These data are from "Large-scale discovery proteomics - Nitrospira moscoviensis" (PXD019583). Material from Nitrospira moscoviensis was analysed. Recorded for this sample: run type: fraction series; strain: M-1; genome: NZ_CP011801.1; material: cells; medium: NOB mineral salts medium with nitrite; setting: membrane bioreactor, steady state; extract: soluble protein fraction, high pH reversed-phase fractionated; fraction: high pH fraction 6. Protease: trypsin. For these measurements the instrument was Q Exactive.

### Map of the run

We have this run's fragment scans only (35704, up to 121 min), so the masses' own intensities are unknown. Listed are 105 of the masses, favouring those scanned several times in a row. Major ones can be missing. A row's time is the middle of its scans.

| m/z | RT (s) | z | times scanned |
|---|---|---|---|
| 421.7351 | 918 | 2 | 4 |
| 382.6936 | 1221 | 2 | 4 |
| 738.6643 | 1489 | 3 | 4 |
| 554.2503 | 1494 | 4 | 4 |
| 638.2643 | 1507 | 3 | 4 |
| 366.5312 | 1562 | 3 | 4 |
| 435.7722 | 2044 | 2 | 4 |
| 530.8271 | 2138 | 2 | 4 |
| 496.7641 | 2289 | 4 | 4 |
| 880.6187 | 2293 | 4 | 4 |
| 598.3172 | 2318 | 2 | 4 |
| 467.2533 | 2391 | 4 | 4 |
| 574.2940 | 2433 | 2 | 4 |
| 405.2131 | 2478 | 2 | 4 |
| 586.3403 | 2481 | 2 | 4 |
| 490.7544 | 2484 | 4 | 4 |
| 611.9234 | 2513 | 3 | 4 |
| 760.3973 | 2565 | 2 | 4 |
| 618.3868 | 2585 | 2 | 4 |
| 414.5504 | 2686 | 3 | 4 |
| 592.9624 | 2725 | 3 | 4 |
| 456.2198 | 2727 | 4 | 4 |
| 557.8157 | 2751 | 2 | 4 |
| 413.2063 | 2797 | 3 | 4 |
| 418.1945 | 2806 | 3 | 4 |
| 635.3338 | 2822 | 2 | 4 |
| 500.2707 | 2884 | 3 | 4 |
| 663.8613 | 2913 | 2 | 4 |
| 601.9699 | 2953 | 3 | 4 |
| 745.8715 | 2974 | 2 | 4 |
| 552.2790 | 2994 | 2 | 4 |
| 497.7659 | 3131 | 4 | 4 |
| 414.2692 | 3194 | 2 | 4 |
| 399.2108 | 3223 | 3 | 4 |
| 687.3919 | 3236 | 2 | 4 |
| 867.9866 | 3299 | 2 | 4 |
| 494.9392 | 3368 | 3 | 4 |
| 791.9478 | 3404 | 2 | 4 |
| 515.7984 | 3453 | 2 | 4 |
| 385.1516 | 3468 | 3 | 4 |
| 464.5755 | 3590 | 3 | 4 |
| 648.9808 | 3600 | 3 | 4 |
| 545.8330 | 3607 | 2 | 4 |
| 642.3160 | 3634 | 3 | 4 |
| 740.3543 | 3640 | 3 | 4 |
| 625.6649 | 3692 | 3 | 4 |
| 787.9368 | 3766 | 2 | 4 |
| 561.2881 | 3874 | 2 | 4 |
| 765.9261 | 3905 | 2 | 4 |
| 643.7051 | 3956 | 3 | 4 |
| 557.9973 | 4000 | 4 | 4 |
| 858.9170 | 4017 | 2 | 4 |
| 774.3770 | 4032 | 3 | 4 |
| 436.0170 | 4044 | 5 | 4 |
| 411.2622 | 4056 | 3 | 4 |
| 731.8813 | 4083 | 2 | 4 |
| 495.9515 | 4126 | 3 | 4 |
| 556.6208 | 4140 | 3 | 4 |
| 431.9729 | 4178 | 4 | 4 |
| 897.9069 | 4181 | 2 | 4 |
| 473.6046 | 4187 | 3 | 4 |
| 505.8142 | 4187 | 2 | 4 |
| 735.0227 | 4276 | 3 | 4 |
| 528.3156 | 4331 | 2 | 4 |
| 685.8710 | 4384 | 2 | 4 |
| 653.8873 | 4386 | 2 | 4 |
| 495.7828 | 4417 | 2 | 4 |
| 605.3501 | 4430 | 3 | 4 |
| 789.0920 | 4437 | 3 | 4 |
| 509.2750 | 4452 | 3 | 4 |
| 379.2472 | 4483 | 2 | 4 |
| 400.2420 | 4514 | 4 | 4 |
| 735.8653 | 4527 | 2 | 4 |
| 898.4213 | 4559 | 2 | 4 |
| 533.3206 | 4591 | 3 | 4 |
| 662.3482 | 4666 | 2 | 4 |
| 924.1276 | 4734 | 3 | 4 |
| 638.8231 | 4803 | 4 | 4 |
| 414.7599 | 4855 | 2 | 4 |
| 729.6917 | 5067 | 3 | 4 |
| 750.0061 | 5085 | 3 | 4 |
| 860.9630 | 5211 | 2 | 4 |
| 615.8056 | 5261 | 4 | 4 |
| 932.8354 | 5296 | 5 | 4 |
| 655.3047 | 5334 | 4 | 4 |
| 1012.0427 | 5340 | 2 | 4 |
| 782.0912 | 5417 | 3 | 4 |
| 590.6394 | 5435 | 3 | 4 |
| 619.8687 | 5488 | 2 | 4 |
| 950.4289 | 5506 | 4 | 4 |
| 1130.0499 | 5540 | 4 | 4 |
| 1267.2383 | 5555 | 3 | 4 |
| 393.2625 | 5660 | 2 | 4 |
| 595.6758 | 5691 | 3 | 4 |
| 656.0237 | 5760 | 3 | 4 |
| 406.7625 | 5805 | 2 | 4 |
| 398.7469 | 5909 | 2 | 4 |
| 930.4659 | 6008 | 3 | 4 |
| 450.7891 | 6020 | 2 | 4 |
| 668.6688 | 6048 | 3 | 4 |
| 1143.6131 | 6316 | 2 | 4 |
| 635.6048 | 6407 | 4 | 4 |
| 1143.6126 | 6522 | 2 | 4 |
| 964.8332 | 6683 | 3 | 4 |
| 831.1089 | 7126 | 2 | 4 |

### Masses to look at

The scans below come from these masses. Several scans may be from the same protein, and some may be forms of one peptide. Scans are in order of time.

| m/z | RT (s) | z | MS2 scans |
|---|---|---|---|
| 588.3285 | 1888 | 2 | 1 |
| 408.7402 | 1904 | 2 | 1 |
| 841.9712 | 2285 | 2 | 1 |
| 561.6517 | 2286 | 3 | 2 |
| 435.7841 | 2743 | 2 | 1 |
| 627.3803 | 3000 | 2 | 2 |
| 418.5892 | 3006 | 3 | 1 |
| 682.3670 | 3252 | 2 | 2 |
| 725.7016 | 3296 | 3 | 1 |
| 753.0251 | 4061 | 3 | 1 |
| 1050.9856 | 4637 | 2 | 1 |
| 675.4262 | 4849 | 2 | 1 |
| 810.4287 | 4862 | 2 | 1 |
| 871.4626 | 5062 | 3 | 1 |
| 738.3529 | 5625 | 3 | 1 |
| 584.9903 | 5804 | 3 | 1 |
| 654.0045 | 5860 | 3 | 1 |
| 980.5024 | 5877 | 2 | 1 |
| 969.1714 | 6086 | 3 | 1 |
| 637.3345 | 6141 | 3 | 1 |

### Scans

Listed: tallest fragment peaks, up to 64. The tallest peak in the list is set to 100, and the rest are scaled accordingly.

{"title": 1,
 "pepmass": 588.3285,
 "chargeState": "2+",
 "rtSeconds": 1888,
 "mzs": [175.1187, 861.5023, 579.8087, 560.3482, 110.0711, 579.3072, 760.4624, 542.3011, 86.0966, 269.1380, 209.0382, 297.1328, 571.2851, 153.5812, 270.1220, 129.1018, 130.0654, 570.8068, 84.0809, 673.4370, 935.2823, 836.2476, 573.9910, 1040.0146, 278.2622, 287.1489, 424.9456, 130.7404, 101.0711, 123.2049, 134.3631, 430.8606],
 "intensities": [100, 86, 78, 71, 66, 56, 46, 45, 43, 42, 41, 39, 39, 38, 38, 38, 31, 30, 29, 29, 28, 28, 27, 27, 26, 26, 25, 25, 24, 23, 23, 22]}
Assignments: {"y1": 175.1187, "y5": 560.3482, "y6": 673.4370, "y7": 760.4624, "y8": 861.5023, "b2-H2O": 297.1328, "a1": 101.0711, "a2": 287.1489, "precursor-NH3(2+)": 579.8087, "Imm-K-NH3": 84.0809, "Imm-L/I": 86.0966}
Hits:
1. QWTSLSAVKR: very strong, 99%
Protein: Putative Vitamin B12 import system, periplasmic binding protein BtuF (NITMOv2_1827, A0A0K2GCB6)

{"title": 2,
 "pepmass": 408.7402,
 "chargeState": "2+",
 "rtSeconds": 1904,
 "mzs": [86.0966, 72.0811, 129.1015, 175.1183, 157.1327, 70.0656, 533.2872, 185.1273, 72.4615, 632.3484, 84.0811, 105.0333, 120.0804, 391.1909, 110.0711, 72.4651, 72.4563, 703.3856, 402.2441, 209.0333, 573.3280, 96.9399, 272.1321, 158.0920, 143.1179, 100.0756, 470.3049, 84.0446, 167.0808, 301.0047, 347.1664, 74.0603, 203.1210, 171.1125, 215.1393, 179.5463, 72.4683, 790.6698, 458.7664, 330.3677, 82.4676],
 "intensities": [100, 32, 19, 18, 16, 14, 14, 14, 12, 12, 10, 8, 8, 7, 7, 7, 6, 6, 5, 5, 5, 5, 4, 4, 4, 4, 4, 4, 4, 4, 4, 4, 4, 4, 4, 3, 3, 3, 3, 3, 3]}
Assignments: {"y1": 175.1183, "y3": 402.2441, "y4": 533.2872, "y5": 632.3484, "y6": 703.3856, "b2": 185.1273, "y1-NH3": 158.0920, "y2-NH3": 272.1321, "a2": 157.1327, "int AV-CO": 143.1179, "int AV": 171.1125, "Imm-V": 72.0811, "Imm-L/I": 86.0966}
Hits:
1. LAVMINR: very strong, 99%
Protein: Argininosuccinate lyase (argH, A0A0K2G7A4)

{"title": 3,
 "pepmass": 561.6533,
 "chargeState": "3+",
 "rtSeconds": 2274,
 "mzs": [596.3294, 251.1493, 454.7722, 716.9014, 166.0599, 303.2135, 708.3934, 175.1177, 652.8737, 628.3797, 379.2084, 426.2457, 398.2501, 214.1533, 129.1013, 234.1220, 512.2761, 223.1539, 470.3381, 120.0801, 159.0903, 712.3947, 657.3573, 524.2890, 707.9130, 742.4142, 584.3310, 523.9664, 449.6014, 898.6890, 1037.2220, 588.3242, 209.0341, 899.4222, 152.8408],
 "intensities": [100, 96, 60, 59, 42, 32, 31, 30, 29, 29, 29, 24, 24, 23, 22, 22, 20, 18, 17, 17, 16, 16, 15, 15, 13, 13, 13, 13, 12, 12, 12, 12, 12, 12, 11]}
Assignments: {"y1": 175.1177, "y4": 426.2457, "y8(2+)": 454.7722, "y11(2+)": 596.3294, "y12(2+)": 652.8737, "y13(2+)": 716.9014, "b2": 251.1493, "b3": 379.2084, "y13-NH3(2+)": 708.3934, "a2": 223.1539}
Hits:
1. LHQIPADVLNRPGPR: strong, 90%
Protein: Putative Vitamin B12 import system, periplasmic binding protein BtuF (NITMOv2_1827, A0A0K2GCB6)

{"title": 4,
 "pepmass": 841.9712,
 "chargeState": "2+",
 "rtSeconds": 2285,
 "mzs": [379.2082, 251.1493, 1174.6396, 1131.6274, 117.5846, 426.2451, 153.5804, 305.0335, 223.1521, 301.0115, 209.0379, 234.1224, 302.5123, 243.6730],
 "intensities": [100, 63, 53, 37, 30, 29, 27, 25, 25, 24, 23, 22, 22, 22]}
The same neutral mass as scan 3, in a different charge state and at about the same time. The peaks in common include scan 3's b2, b3 and y4.
Assignments: {"y4": 426.2451, "b2": 251.1493, "b3": 379.2082, "y11-NH3": 1174.6396, "a2": 223.1521}
Hits:
1. LHQIPADVLNRPGPR: weak, 60%
Protein: Putative Vitamin B12 import system, periplasmic binding protein BtuF (NITMOv2_1827, A0A0K2GCB6), if the peptide is right

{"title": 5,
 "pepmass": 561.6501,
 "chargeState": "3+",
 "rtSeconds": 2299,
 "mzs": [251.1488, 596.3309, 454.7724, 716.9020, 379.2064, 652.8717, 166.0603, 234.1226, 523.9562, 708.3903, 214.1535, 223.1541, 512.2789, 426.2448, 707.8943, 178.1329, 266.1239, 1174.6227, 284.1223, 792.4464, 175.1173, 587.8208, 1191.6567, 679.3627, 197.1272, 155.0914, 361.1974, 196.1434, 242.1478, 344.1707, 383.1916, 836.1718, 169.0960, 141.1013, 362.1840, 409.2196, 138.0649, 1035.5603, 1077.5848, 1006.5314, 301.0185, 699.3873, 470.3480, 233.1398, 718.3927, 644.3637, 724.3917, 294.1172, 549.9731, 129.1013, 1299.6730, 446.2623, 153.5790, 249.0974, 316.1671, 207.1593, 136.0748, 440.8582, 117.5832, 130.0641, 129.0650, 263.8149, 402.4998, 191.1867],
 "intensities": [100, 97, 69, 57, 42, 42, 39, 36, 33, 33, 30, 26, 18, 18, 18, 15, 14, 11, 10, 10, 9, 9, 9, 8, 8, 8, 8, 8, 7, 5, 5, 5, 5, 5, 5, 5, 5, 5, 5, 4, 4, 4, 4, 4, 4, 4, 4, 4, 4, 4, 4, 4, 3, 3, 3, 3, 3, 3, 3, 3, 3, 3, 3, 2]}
The same precursor as scan 3 and at about the same time. Recurring here: that scan's b2, b3, y1, y4, y8(2+), y11(2+), y12(2+) and y13(2+).
Assignments: {"y1": 175.1173, "y4": 426.2448, "y8(2+)": 454.7724, "y11": 1191.6567, "y11(2+)": 596.3309, "y12(2+)": 652.8717, "y13(2+)": 716.9020, "y14(3+)": 523.9562, "b2": 251.1488, "b3": 379.2064, "y4-NH3": 409.2196, "y6-NH3": 679.3627, "y7-NH3": 792.4464, "y8-NH3(2+)": 446.2623, "y9-NH3": 1006.5314, "y10-NH3": 1077.5848, "y11-NH3": 1174.6227, "y11-NH3(2+)": 587.8208, "y12-NH3(2+)": 644.3637, "y13-H2O(2+)": 707.8943, "y13-NH3(2+)": 708.3903, "b2-H2O": 233.1398, "b3-H2O": 361.1974, "b3-NH3": 362.1840, "a2": 223.1541, "int PA-CO": 141.1013, "int PA": 169.0960, "int QI-CO": 214.1535, "int QI": 242.1478, "int HQ": 266.1239, "int PAD": 284.1223, "int PADV": 383.1916}
Hits:
1. LHQIPADVLNRPGPR: very strong, 99%
Protein: Putative Vitamin B12 import system, periplasmic binding protein BtuF (NITMOv2_1827, A0A0K2GCB6)

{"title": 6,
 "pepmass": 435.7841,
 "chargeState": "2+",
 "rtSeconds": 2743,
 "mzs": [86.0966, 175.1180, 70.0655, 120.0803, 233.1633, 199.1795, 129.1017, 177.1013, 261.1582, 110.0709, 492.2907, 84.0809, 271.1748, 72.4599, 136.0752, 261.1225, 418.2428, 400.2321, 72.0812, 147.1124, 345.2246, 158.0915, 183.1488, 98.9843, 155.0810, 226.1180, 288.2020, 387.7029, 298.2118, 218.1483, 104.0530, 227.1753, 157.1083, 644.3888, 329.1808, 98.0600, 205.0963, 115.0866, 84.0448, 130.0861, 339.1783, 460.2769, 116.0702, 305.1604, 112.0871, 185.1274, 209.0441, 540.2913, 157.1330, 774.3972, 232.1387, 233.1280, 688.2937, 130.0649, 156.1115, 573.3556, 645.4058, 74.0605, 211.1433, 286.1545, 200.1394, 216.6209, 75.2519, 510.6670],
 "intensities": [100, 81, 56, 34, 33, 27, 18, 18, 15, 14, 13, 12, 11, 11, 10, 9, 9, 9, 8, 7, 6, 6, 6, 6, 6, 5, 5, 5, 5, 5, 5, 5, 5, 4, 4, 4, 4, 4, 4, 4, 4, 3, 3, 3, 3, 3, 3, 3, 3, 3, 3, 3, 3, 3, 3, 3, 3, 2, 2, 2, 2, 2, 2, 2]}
Assignments: {"y1": 147.1124, "y2": 218.1483, "y4": 460.2769, "y5": 573.3556, "y6": 644.3888, "b2": 227.1753, "b3": 298.2118, "y1-H2O": 129.1017, "y1-NH3": 130.0861, "y2-H2O": 200.1394, "y3-H2O": 329.1808, "a2": 199.1795, "Imm-E-H2O": 84.0448, "Imm-K-NH3": 84.0809, "Imm-L/I": 86.0966}
Hits:
1. LIALIEAK: very strong, 98%
Protein: Uncharacterized protein (NITMOv2_3303, A0A0K2GFG6)

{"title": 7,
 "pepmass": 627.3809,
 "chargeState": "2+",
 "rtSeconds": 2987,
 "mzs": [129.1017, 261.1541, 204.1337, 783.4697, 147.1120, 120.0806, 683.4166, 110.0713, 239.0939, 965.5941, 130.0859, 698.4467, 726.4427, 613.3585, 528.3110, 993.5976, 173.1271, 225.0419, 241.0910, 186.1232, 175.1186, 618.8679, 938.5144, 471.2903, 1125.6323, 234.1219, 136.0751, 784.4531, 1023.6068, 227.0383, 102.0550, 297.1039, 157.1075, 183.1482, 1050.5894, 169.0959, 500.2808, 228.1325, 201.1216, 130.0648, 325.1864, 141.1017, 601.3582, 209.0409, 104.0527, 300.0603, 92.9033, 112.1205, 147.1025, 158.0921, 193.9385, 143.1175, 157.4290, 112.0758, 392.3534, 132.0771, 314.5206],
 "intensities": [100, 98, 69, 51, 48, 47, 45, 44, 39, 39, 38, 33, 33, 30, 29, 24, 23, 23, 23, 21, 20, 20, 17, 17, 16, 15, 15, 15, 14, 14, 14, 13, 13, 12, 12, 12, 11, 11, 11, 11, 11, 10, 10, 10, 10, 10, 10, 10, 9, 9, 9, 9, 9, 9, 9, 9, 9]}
Assignments: {"y1": 147.1120, "y2": 204.1337, "y3": 261.1541, "y5": 471.2903, "y6": 528.3110, "b4": 500.2808, "b5": 613.3585, "b6": 726.4427, "b7": 783.4697, "b9": 993.5976, "y1-H2O": 129.1017, "y1-NH3": 130.0859, "y2-H2O": 186.1232, "precursor-NH3(2+)": 618.8679, "int LGG": 228.1325, "int GPLG": 325.1864, "Imm-E": 102.0550}
Hits:
1. RLTELIGPLGGK: very strong, 99%
Protein: Argininosuccinate lyase (argH, A0A0K2G7A4)

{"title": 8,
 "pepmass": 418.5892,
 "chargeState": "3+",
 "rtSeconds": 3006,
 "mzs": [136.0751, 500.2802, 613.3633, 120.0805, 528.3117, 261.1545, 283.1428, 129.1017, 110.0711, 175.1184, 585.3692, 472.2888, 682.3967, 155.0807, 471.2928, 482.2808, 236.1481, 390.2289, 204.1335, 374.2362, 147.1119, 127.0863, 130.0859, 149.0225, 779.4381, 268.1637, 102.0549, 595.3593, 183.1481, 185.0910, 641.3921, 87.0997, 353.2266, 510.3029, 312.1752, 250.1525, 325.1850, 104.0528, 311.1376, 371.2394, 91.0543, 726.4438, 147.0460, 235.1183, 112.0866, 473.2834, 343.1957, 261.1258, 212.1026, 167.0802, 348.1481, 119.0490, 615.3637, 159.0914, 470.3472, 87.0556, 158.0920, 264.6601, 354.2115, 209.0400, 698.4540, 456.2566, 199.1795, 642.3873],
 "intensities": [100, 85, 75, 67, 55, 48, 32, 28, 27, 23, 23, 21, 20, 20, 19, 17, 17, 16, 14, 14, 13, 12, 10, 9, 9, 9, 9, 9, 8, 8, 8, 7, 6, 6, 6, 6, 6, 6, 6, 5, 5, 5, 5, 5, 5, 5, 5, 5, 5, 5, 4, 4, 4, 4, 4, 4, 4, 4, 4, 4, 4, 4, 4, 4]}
The same neutral mass as scan 7, in a different charge state and at about the same time. The peaks in common include scan 7's b4, b5, b6, y1, y2, y3, y5 and y6.
Assignments: {"y1": 147.1119, "y2": 204.1335, "y3": 261.1545, "y4": 374.2362, "y5": 471.2928, "y5(2+)": 236.1481, "y6": 528.3117, "y6(2+)": 264.6601, "y7": 641.3921, "b3": 371.2394, "b4": 500.2802, "b5": 613.3633, "b6": 726.4438, "y1-H2O": 129.1017, "y1-NH3": 130.0859, "b2-NH3(2+)": 127.0863, "b3-H2O": 353.2266, "b3-NH3": 354.2115, "b5-H2O": 595.3593, "a4": 472.2888, "a5": 585.3692, "a6": 698.4540, "int GP": 155.0807, "int IGP": 268.1637, "int GPLG": 325.1850, "Imm-E": 102.0549, "Imm-R-NH3": 112.0866}
Hits:
1. RLTELIGPLGGK: very strong, 99%
Protein: Argininosuccinate lyase (argH, A0A0K2G7A4)

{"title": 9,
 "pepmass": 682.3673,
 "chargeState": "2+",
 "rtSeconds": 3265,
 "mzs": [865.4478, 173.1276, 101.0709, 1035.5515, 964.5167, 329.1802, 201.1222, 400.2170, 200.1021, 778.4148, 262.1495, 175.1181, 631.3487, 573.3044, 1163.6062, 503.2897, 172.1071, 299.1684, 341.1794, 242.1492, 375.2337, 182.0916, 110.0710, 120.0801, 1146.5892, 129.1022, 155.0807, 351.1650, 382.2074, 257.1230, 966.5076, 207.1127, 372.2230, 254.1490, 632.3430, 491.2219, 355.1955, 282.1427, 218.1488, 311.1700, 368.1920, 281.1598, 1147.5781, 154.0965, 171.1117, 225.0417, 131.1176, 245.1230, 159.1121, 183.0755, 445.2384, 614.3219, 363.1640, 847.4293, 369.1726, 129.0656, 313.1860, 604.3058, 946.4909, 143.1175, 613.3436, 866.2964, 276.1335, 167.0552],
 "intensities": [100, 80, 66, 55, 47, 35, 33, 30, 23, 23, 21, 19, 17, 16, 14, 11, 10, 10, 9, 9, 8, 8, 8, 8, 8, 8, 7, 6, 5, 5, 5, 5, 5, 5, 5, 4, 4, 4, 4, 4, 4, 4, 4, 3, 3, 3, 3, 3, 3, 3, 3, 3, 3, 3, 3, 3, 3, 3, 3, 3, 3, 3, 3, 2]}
Assignments: {"y1": 175.1181, "y2": 262.1495, "y3": 375.2337, "y4": 503.2897, "y5": 631.3487, "y6": 778.4148, "y7": 865.4478, "y8": 964.5167, "y9": 1035.5515, "y10": 1163.6062, "b2": 201.1222, "b3": 329.1802, "b4": 400.2170, "y2-NH3": 245.1230, "y5-H2O": 613.3436, "y5-NH3": 614.3219, "y7-H2O": 847.4293, "y10-NH3": 1146.5892, "y10-H2O(2+)": 573.3044, "b3-H2O": 311.1700, "b4-H2O": 382.2074, "a2": 173.1276, "a4": 372.2230, "int AV-CO": 143.1175, "int AV": 171.1117, "int QA-CO": 172.1071, "int QA": 200.1021, "int LQ": 242.1492, "int QQ": 257.1230, "int FQ": 276.1335, "int QAV": 299.1684, "int LQA": 313.1860, "int SFQ": 363.1640, "int SFQQ": 491.2219, "Imm-Q": 101.0709, "Imm-F": 120.0801}
Hits:
1. SLQAVSFQQISR: very strong, 99%
Protein: Uncharacterized protein (NITMOv2_1697, A0A0K2GBY0)

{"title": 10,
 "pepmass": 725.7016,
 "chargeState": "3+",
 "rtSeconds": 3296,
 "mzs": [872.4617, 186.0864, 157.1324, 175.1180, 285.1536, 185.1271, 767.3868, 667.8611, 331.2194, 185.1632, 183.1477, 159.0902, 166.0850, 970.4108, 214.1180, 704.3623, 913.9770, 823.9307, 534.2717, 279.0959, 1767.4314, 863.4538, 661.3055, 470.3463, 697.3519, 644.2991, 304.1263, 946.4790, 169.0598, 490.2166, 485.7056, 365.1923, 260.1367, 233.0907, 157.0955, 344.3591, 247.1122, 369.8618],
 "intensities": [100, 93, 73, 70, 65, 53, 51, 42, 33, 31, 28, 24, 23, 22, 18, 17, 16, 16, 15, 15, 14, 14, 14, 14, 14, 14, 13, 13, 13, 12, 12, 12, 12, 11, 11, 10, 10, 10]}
Assignments: {"y1": 175.1180, "y2": 331.2194, "y15(2+)": 767.3868, "y16(2+)": 823.9307, "y17(2+)": 872.4617, "b2": 186.0864, "b3": 285.1536, "y17-H2O(2+)": 863.4538, "b2-NH3": 169.0598, "int AL-CO": 157.1324, "int AL": 185.1271, "int NV": 214.1180, "int VM[+15.9949]": 247.1122}
Hits:
1. ANVM[+15.9949]PLGSGALAGSNYPIDRR: strong, 90%
Protein: Argininosuccinate lyase (argH, A0A0K2G7A4)

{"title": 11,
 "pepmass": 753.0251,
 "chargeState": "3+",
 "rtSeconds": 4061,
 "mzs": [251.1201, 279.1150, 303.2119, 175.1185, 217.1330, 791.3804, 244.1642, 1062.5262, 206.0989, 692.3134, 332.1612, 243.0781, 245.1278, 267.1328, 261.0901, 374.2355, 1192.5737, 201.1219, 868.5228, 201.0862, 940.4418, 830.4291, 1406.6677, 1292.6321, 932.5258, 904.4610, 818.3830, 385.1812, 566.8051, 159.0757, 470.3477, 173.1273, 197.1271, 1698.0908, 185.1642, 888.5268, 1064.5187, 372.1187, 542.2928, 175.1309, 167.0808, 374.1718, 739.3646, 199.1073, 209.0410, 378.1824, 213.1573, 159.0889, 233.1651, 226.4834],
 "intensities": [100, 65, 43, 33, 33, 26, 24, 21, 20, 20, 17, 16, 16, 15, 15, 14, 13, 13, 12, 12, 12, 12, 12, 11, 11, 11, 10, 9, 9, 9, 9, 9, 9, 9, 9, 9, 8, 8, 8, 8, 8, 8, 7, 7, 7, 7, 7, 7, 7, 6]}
Assignments: {"y1": 175.1185, "y2": 303.2119, "y5": 692.3134, "y6": 791.3804, "y7": 904.4610, "y9": 1062.5262, "y11": 1292.6321, "y12": 1406.6677, "y13(2+)": 739.3646, "y15(2+)": 818.3830, "y17(2+)": 940.4418, "b2": 279.1150, "b3": 378.1824, "a2": 251.1201, "int SA": 159.0757, "int IV-CO": 185.1642, "int VP": 197.1271, "int IV": 213.1573, "int PF-CO": 217.1330, "int PF": 245.1278, "int PFS": 332.1612}
Hits:
1. MFVPFSAANTEGTIVC[+57.0215]NDKR: very strong, 99%
Protein: Lipoprotein (NITMOv2_0832, A0A0K2G9J0)

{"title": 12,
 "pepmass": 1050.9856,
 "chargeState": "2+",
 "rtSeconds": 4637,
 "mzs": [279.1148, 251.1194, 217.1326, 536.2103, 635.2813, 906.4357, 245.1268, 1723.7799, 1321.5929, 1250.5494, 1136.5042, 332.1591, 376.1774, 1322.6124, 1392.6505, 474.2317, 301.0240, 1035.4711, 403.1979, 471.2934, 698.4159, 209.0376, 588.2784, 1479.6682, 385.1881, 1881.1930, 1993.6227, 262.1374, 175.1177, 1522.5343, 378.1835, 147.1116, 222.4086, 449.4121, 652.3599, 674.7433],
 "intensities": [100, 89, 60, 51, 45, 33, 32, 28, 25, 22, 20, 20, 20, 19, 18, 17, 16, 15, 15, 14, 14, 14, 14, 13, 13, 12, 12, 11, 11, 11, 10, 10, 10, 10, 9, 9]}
Relative to scan 11, this peptide measures about 156.10 Da lighter. The peaks in common include scan 11's b2 and b3. Shifted by that mass: scan 11's y2 to 147.1116 (y1 here), y5 to 536.2103 (y4 here), y6 to 635.2813 (y5 here), y9 to 906.4357 (y8 here), y12 to 1250.5494 (y11 here).
Assignments: {"y1": 147.1116, "y2": 262.1374, "y3": 376.1774, "y4": 536.2103, "y5": 635.2813, "y8": 906.4357, "y9": 1035.4711, "y10": 1136.5042, "y11": 1250.5494, "y12": 1321.5929, "y13": 1392.6505, "y14": 1479.6682, "y16": 1723.7799, "b2": 279.1148, "b3": 378.1835, "a2": 251.1194, "int PF-CO": 217.1326, "int PF": 245.1268, "int PFS": 332.1591, "int PFSA": 403.1979, "int TIVC[+57.0215]": 474.2317, "int PFSAAN": 588.2784}
Hits:
1. MFVPFSAANTEGTIVC[+57.0215]NDK: very strong, 99%
Protein: Lipoprotein (NITMOv2_0832, A0A0K2G9J0)

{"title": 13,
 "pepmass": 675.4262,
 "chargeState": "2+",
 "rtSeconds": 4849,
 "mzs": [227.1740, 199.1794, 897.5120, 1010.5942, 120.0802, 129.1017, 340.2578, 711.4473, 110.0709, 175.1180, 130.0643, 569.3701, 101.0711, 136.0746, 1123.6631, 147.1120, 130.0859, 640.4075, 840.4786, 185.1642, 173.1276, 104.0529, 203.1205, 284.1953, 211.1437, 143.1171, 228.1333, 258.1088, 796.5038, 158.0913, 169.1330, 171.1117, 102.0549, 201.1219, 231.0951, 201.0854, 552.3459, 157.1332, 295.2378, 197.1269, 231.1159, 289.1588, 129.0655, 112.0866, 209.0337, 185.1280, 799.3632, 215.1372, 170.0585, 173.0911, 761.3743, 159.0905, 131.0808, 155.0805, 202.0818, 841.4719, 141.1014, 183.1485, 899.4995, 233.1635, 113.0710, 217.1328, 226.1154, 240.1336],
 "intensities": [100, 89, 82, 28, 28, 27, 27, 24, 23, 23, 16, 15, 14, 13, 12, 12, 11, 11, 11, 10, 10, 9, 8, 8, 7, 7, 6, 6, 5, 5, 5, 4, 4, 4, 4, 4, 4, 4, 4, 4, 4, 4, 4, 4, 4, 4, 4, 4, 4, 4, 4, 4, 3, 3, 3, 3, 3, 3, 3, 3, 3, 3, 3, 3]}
Assignments: {"y1": 175.1180, "y5": 569.3701, "y6": 640.4075, "y7": 711.4473, "y8": 840.4786, "y9": 897.5120, "y10": 1010.5942, "b2": 227.1740, "b3": 340.2578, "y1-NH3": 158.0913, "y5-NH3": 552.3459, "a2": 199.1794, "int IG-CO": 143.1171, "int IA-CO": 157.1332, "int IG": 171.1117, "int EA-CO": 173.0911, "int PL-CO": 183.1485, "int IA": 185.1280, "int EA": 201.0854, "int PL": 211.1437, "int AAP": 240.1336, "int GEA": 258.1088, "int LIG": 284.1953, "Imm-E": 102.0549, "Imm-R-NH3": 112.0866}
Hits:
1. LILIGEAAPLIAR: very strong, 99%
Protein: UDP-N-acetylmuramoylalanine--D-glutamate ligase (murD, A0A0K2G7V7)

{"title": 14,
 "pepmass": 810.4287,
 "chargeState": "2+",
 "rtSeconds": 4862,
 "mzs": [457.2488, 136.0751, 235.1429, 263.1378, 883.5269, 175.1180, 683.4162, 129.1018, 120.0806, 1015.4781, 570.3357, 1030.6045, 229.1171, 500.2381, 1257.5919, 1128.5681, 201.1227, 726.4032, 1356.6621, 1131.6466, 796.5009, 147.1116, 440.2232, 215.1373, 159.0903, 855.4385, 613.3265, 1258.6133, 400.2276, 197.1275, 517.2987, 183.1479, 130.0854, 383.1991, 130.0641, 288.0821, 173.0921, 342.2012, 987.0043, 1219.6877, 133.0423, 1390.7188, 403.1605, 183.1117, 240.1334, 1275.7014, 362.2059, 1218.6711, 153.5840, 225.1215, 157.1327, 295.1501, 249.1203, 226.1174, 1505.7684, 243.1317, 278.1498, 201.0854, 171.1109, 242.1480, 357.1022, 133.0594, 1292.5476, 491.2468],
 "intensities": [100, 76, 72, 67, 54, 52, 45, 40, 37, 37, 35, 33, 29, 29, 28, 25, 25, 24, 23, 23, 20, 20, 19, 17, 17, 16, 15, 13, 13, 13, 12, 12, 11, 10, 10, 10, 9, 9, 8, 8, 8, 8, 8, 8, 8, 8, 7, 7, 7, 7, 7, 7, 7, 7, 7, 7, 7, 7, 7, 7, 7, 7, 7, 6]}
Assignments: {"y1": 175.1180, "y3": 400.2276, "y4": 457.2488, "y5": 570.3357, "y6": 683.4162, "y7": 796.5009, "y8": 883.5269, "y9": 1030.6045, "y10": 1131.6466, "y11": 1218.6711, "y12": 1275.7014, "y13": 1390.7188, "y14": 1505.7684, "b2": 229.1171, "y3-NH3": 383.1991, "y4-NH3": 440.2232, "a2": 201.1227, "int IG": 171.1109, "int PQ": 226.1174, "int TF": 249.1203, "int DDG": 288.0821, "Imm-F": 120.0806}
Hits:
1. LDDGSTFSILIGPQR at M+1: strong, 90%
Protein: Lipoprotein (NITMOv2_0832, A0A0K2G9J0)

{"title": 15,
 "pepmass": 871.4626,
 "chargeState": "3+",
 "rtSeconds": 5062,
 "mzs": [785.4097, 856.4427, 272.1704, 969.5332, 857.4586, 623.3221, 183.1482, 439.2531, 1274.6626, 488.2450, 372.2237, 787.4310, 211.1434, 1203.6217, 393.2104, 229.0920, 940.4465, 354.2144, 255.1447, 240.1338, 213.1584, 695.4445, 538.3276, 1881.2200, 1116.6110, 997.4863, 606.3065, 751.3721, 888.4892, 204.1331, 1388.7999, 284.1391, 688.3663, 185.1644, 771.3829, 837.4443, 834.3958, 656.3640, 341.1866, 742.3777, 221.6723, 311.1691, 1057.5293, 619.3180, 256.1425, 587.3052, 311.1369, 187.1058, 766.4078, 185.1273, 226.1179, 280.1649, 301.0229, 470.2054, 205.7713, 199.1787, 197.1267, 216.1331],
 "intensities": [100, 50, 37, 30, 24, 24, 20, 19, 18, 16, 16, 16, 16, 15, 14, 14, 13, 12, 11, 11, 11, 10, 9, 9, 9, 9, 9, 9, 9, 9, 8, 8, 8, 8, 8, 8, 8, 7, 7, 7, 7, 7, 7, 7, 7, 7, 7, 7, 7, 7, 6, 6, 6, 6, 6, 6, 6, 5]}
Assignments: {"y2": 272.1704, "y4": 488.2450, "y5": 587.3052, "y6": 688.3663, "y7": 785.4097, "y7(2+)": 393.2104, "y8": 856.4427, "y9": 969.5332, "y10": 1116.6110, "y11": 1203.6217, "y12": 1274.6626, "b4": 372.2237, "b7": 695.4445, "b3-H2O": 255.1447, "b4-H2O": 354.2144, "int PL-CO": 183.1482, "int LA": 185.1273, "int VS": 187.1058, "int VP": 197.1267, "int PL": 211.1434, "int SK": 216.1331, "int NN": 229.0920, "int PLLD": 439.2531}
Hits:
1. GSKVPLLDVNNAEASFLAPTVSEPR at M+1: strong, 95%
Protein: PKD/Chitinase domain-containing protein (NITMOv2_3663, A0A0K2GGH1)

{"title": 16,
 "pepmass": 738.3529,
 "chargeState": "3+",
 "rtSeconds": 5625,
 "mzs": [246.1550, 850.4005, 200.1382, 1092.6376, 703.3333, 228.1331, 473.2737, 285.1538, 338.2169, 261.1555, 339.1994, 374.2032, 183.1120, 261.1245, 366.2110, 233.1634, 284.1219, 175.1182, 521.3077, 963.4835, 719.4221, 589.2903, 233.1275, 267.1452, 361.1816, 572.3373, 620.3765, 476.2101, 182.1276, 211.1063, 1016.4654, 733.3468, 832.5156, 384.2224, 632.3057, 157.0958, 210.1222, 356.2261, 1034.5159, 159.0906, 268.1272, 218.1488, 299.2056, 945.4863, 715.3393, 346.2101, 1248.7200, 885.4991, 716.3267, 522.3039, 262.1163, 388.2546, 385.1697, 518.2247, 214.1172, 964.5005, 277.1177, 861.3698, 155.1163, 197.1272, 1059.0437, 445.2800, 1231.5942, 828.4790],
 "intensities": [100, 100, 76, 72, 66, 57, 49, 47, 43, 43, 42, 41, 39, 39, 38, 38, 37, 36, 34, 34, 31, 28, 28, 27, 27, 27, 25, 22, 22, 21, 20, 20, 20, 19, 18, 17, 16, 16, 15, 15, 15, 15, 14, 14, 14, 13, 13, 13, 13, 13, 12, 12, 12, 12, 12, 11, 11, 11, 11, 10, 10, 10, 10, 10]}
Assignments: {"y1": 175.1182, "y2": 246.1550, "y3": 361.1816, "y4": 476.2101, "y5": 589.2903, "y6": 703.3333, "y7": 850.4005, "y8": 963.4835, "y9": 1034.5159, "b2": 261.1555, "b5": 632.3057, "b6": 733.3468, "b9": 1016.4654, "b6-H2O": 715.3393, "b6-NH3": 716.3267, "a2": 233.1634, "int PAD": 284.1219, "int TPAD": 385.1697, "int PADYA": 518.2247}
Hits:
1. IFENQTPADYALFNLDDAR: very strong, 99%
Protein: UDP-N-acetylmuramoylalanine--D-glutamate ligase (murD, A0A0K2G7V7)
Likely co-fragmented peptide: VGGIEEFDRDLVGPLTEGLAK/3 at m/z 739.06, with b2 157.0958, b3 214.1172, y2 218.1488, y4 388.2546, y8 828.4790, y9 885.4991, b11 1231.5942

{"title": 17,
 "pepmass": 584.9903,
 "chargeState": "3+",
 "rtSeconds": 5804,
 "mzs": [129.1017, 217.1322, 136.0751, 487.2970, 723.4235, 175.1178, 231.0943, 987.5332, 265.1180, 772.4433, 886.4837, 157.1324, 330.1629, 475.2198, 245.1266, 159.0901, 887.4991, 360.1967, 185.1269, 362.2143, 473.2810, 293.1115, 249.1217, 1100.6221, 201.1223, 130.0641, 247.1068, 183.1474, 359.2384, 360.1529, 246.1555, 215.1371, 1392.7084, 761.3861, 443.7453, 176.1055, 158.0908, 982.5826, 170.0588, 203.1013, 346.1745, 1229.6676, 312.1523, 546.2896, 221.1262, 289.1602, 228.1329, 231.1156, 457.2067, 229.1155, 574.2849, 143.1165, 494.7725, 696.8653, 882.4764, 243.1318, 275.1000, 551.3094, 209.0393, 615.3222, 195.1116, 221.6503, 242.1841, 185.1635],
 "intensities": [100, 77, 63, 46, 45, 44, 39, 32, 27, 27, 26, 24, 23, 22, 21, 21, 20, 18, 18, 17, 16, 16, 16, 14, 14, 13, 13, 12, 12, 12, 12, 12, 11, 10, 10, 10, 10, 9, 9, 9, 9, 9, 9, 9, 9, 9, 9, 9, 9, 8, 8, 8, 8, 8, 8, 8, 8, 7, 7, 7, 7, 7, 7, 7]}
Assignments: {"y1": 175.1178, "y3": 289.1602, "y4": 360.1967, "y5": 473.2810, "y7": 772.4433, "y9": 982.5826, "b2": 185.1269, "y1-NH3": 158.0908, "a2": 157.1324, "Imm-W": 159.0901}
Hits:
1. ALESIEQPIWLIAGGR: strong, 90%
Protein: UDP-N-acetylmuramoylalanine--D-glutamate ligase (murD, A0A0K2G7V7)

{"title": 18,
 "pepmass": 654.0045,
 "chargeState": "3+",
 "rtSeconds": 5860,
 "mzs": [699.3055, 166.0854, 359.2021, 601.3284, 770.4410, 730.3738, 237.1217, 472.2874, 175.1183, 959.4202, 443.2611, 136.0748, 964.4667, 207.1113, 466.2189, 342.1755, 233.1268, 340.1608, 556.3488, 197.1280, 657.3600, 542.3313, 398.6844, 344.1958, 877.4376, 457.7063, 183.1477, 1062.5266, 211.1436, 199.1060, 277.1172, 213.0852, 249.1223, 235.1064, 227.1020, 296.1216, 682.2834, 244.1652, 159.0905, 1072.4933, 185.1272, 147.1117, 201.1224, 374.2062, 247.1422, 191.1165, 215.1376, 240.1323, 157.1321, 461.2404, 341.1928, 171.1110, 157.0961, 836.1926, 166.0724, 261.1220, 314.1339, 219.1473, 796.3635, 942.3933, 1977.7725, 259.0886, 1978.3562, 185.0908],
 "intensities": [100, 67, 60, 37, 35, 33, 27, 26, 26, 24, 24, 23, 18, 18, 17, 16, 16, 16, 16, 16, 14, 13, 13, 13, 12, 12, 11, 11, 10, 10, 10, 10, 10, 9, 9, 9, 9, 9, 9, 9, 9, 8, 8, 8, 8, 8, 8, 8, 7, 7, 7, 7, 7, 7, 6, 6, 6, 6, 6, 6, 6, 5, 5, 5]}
Assignments: {"y1": 175.1183, "y3": 359.2021, "y4": 472.2874, "y5": 601.3284, "y6": 730.3738, "y7": 877.4376, "y8": 964.4667, "b2": 211.1436, "b5": 556.3488, "b7": 770.4410, "y3-H2O": 341.1928, "y3-NH3": 342.1755, "a2": 183.1477, "int PES-H2O": 296.1216, "int PES": 314.1339, "int PVF": 344.1958, "int PVFV": 443.2611, "int FVVD": 461.2404, "int PVFVV": 542.3313, "int PVFVVD": 657.3600}
Hits:
1. IPVFVVDPESFEEIPSR: very strong, 99%
Protein: Putative Vitamin B12 import system, periplasmic binding protein BtuF (NITMOv2_1827, A0A0K2GCB6)

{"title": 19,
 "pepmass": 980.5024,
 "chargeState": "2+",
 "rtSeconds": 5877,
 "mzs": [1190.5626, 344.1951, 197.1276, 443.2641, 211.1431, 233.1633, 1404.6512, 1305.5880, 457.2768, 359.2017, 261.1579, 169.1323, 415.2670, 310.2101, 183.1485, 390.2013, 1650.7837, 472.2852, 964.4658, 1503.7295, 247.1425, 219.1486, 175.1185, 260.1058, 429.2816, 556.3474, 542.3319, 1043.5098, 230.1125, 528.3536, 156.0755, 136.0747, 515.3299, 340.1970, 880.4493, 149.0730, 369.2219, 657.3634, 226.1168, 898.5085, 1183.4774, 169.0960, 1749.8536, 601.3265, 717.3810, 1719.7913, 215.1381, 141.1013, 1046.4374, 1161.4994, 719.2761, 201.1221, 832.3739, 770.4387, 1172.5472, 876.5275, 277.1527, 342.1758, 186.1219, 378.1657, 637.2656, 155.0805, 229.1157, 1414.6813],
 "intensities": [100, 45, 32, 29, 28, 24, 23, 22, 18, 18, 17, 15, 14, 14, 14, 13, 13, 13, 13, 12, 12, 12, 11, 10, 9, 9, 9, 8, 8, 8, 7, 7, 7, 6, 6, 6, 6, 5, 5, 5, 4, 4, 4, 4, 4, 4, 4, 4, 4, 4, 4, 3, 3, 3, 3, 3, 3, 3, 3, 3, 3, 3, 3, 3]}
Same neutral mass as scan 18, in a different charge state and at about the same time. The peaks in common include that scan's b2, b5, b7, y1, y3, y4, y5 and y8.
Assignments: {"y1": 175.1185, "y3": 359.2017, "y4": 472.2852, "y5": 601.3265, "y8": 964.4658, "y10": 1190.5626, "y11": 1305.5880, "y12": 1404.6512, "y13": 1503.7295, "y14": 1650.7837, "y15": 1749.8536, "b2": 211.1431, "b3": 310.2101, "b4": 457.2768, "b5": 556.3474, "b7": 770.4387, "y3-NH3": 342.1758, "y10-H2O": 1172.5472, "a2": 183.1485, "a4": 429.2816, "a5": 528.3536, "int PV-CO": 169.1323, "int PV": 197.1276, "int VF-CO": 219.1486, "int VF": 247.1425, "int PVF": 344.1951, "int PVFV": 443.2641, "int PVFVV": 542.3319}
Hits:
1. IPVFVVDPESFEEIPSR: very strong, 99%
Protein: Putative Vitamin B12 import system, periplasmic binding protein BtuF (NITMOv2_1827, A0A0K2GCB6)

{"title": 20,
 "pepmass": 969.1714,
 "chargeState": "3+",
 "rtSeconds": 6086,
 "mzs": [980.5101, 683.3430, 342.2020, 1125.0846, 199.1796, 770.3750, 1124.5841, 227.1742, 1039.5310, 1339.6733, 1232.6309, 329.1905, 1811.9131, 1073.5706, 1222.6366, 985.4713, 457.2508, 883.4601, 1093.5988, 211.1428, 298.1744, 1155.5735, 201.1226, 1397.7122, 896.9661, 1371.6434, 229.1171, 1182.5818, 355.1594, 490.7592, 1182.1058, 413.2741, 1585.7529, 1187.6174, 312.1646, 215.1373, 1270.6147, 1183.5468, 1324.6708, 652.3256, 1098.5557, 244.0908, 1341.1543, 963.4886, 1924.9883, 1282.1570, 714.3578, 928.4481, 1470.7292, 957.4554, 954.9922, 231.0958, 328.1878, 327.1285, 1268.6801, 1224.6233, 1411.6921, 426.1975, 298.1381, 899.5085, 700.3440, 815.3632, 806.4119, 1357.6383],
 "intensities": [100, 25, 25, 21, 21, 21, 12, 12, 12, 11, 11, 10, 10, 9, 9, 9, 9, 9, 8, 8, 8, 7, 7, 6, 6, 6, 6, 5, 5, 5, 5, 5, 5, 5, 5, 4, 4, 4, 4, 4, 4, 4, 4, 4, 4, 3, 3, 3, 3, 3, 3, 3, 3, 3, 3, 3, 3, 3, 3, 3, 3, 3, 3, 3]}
Assignments: {"y3": 329.1905, "y4": 457.2508, "y6": 683.3430, "y7": 770.3750, "y8": 883.4601, "y9": 980.5101, "y9(2+)": 490.7592, "y10": 1093.5988, "y11": 1222.6366, "y15(2+)": 896.9661, "y18(2+)": 1039.5310, "y20(2+)": 1124.5841, "y21(2+)": 1182.1058, "y22(2+)": 1232.6309, "y23(2+)": 1282.1570, "y24(2+)": 1339.6733, "b2": 227.1742, "b3": 342.2020, "b7": 714.3578, "b12": 1268.6801, "b13": 1397.7122, "b16": 1811.9131, "b17": 1924.9883, "b22(2+)": 1224.6233, "y3-NH3": 312.1646, "y9-NH3": 963.4886, "a2": 199.1796, "int VT": 201.1226, "int IP": 211.1428, "int LD": 229.1171, "int PLS": 298.1744, "int LDV": 328.1878, "int PEQ": 355.1594, "int PLSPEQ": 652.3256, "y20(2+) isotope": 1125.0846}
Hits:
1. ILDVTDGLGLDREWVEIPLSPEQPGR at M+1: very strong, 99%
Protein: Uncharacterized protein (NITMOv2_1697, A0A0K2GBY0)

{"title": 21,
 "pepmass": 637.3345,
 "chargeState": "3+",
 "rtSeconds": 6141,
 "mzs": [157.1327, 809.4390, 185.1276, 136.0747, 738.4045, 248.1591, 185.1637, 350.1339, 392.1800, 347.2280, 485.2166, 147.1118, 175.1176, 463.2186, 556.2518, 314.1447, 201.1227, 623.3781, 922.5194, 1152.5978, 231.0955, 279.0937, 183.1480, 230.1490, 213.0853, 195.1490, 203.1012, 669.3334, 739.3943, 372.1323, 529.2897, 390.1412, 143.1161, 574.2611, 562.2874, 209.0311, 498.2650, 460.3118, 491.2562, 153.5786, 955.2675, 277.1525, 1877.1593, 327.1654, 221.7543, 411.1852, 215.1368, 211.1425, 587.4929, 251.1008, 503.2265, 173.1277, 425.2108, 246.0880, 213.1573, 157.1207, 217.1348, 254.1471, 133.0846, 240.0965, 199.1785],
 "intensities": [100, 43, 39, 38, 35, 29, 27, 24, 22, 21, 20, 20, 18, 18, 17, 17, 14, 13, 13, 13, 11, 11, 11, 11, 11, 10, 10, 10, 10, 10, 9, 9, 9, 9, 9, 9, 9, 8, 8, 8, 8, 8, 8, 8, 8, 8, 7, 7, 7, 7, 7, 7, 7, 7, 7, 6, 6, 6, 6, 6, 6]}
Assignments: {"y1": 147.1118, "y2": 248.1591, "y3": 347.2280, "y4": 460.3118, "y5": 623.3781, "y6": 738.4045, "y7": 809.4390, "y8": 922.5194, "y10": 1152.5978, "b2": 185.1276, "b7": 574.2611, "y2-H2O": 230.1490, "b3-H2O": 254.1471, "b6-H2O": 425.2108, "b7-H2O": 556.2518, "b8-H2O": 669.3334, "a2": 157.1327, "int LS-CO": 173.1277, "int LV-CO": 185.1637, "int LS": 201.1227, "int TE-CO": 203.1012, "int TE-H2O": 213.0853, "int LV": 213.1573, "int TE": 231.0955, "int GGM": 246.0880, "int DY-CO": 251.1008, "int YL": 277.1525, "int DY": 279.0937, "int ADY": 350.1339, "int DYL": 392.1800, "int IADY": 463.2186, "Imm-Y": 136.0747}
Hits:
1. ALSGGGMLATEIADYLVTK: very strong, 99%
Protein: Argininosuccinate lyase (argH, A0A0K2G7A4)

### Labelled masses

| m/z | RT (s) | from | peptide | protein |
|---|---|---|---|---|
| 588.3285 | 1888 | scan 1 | QWTSLSAVKR | Putative Vitamin B12 import system, periplasmic binding protein BtuF (A0A0K2GCB6) |
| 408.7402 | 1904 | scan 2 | LAVMINR | argH |
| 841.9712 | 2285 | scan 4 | LHQIPADVLNRPGPR (uncertain) | Putative Vitamin B12 import system, periplasmic binding protein BtuF (A0A0K2GCB6), if the peptide is right |
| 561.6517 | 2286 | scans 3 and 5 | LHQIPADVLNRPGPR | Putative Vitamin B12 import system, periplasmic binding protein BtuF (A0A0K2GCB6) |
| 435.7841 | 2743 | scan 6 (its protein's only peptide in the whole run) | LIALIEAK | Uncharacterized protein (A0A0K2GFG6) (rests on one peptide) |
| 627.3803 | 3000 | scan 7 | RLTELIGPLGGK | argH |
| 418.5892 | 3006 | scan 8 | RLTELIGPLGGK | argH |
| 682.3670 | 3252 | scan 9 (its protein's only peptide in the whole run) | SLQAVSFQQISR | Uncharacterized protein (A0A0K2GBY0) (rests on one peptide) |
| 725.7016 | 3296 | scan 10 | ANVM[+15.9949]PLGSGALAGSNYPIDRR | argH |
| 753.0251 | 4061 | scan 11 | MFVPFSAANTEGTIVC[+57.0215]NDKR | Lipoprotein (A0A0K2G9J0) |
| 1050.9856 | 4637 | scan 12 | MFVPFSAANTEGTIVC[+57.0215]NDK | Lipoprotein (A0A0K2G9J0) |
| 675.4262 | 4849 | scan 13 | LILIGEAAPLIAR | murD |
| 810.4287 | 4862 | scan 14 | LDDGSTFSILIGPQR at M+1 | Lipoprotein (A0A0K2G9J0) |
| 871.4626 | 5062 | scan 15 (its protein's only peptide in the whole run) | GSKVPLLDVNNAEASFLAPTVSEPR at M+1 | PKD/Chitinase domain-containing protein (A0A0K2GGH1) (rests on one peptide) |
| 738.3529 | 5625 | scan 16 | IFENQTPADYALFNLDDAR | murD |
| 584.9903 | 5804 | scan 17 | ALESIEQPIWLIAGGR | murD |
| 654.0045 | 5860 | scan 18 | IPVFVVDPESFEEIPSR | Putative Vitamin B12 import system, periplasmic binding protein BtuF (A0A0K2GCB6) |
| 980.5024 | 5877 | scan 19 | IPVFVVDPESFEEIPSR | Putative Vitamin B12 import system, periplasmic binding protein BtuF (A0A0K2GCB6) |
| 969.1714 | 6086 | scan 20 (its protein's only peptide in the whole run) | ILDVTDGLGLDREWVEIPLSPEQPGR at M+1 | Uncharacterized protein (A0A0K2GBY0) (rests on one peptide) |
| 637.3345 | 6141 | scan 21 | ALSGGGMLATEIADYLVTK | argH |

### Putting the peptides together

- Scans 1, 3, 5, 18 and 19: 3 peptides of Putative Vitamin B12 import system, periplasmic binding protein BtuF (NITMOv2_1827, A0A0K2GCB6). These scans cover residues 117-133, 247-256 and 259-273 of its 290 residues. Scan 4 may belong here too.
- Scans 2, 7, 8, 10 and 21: 4 peptides of Argininosuccinate lyase (argH, A0A0K2G7A4). These scans cover residues 103-114, 137-143, 202-222 and 371-389 of its 469 residues.
- Scans 9 and 20: 2 peptides of Uncharacterized protein (NITMOv2_1697, A0A0K2GBY0). These scans cover residues 6-43 of its 79 residues.
- Scans 11, 12 and 14: 3 peptides of Lipoprotein (NITMOv2_0832, A0A0K2G9J0). These scans cover residues 60-79 and 98-112 of its 117 residues.
- Scans 13, 16 and 17: 3 peptides of UDP-N-acetylmuramoylalanine--D-glutamate ligase (murD, A0A0K2G7V7). These scans cover residues 221-239, 360-375 and 395-407 of its 468 residues.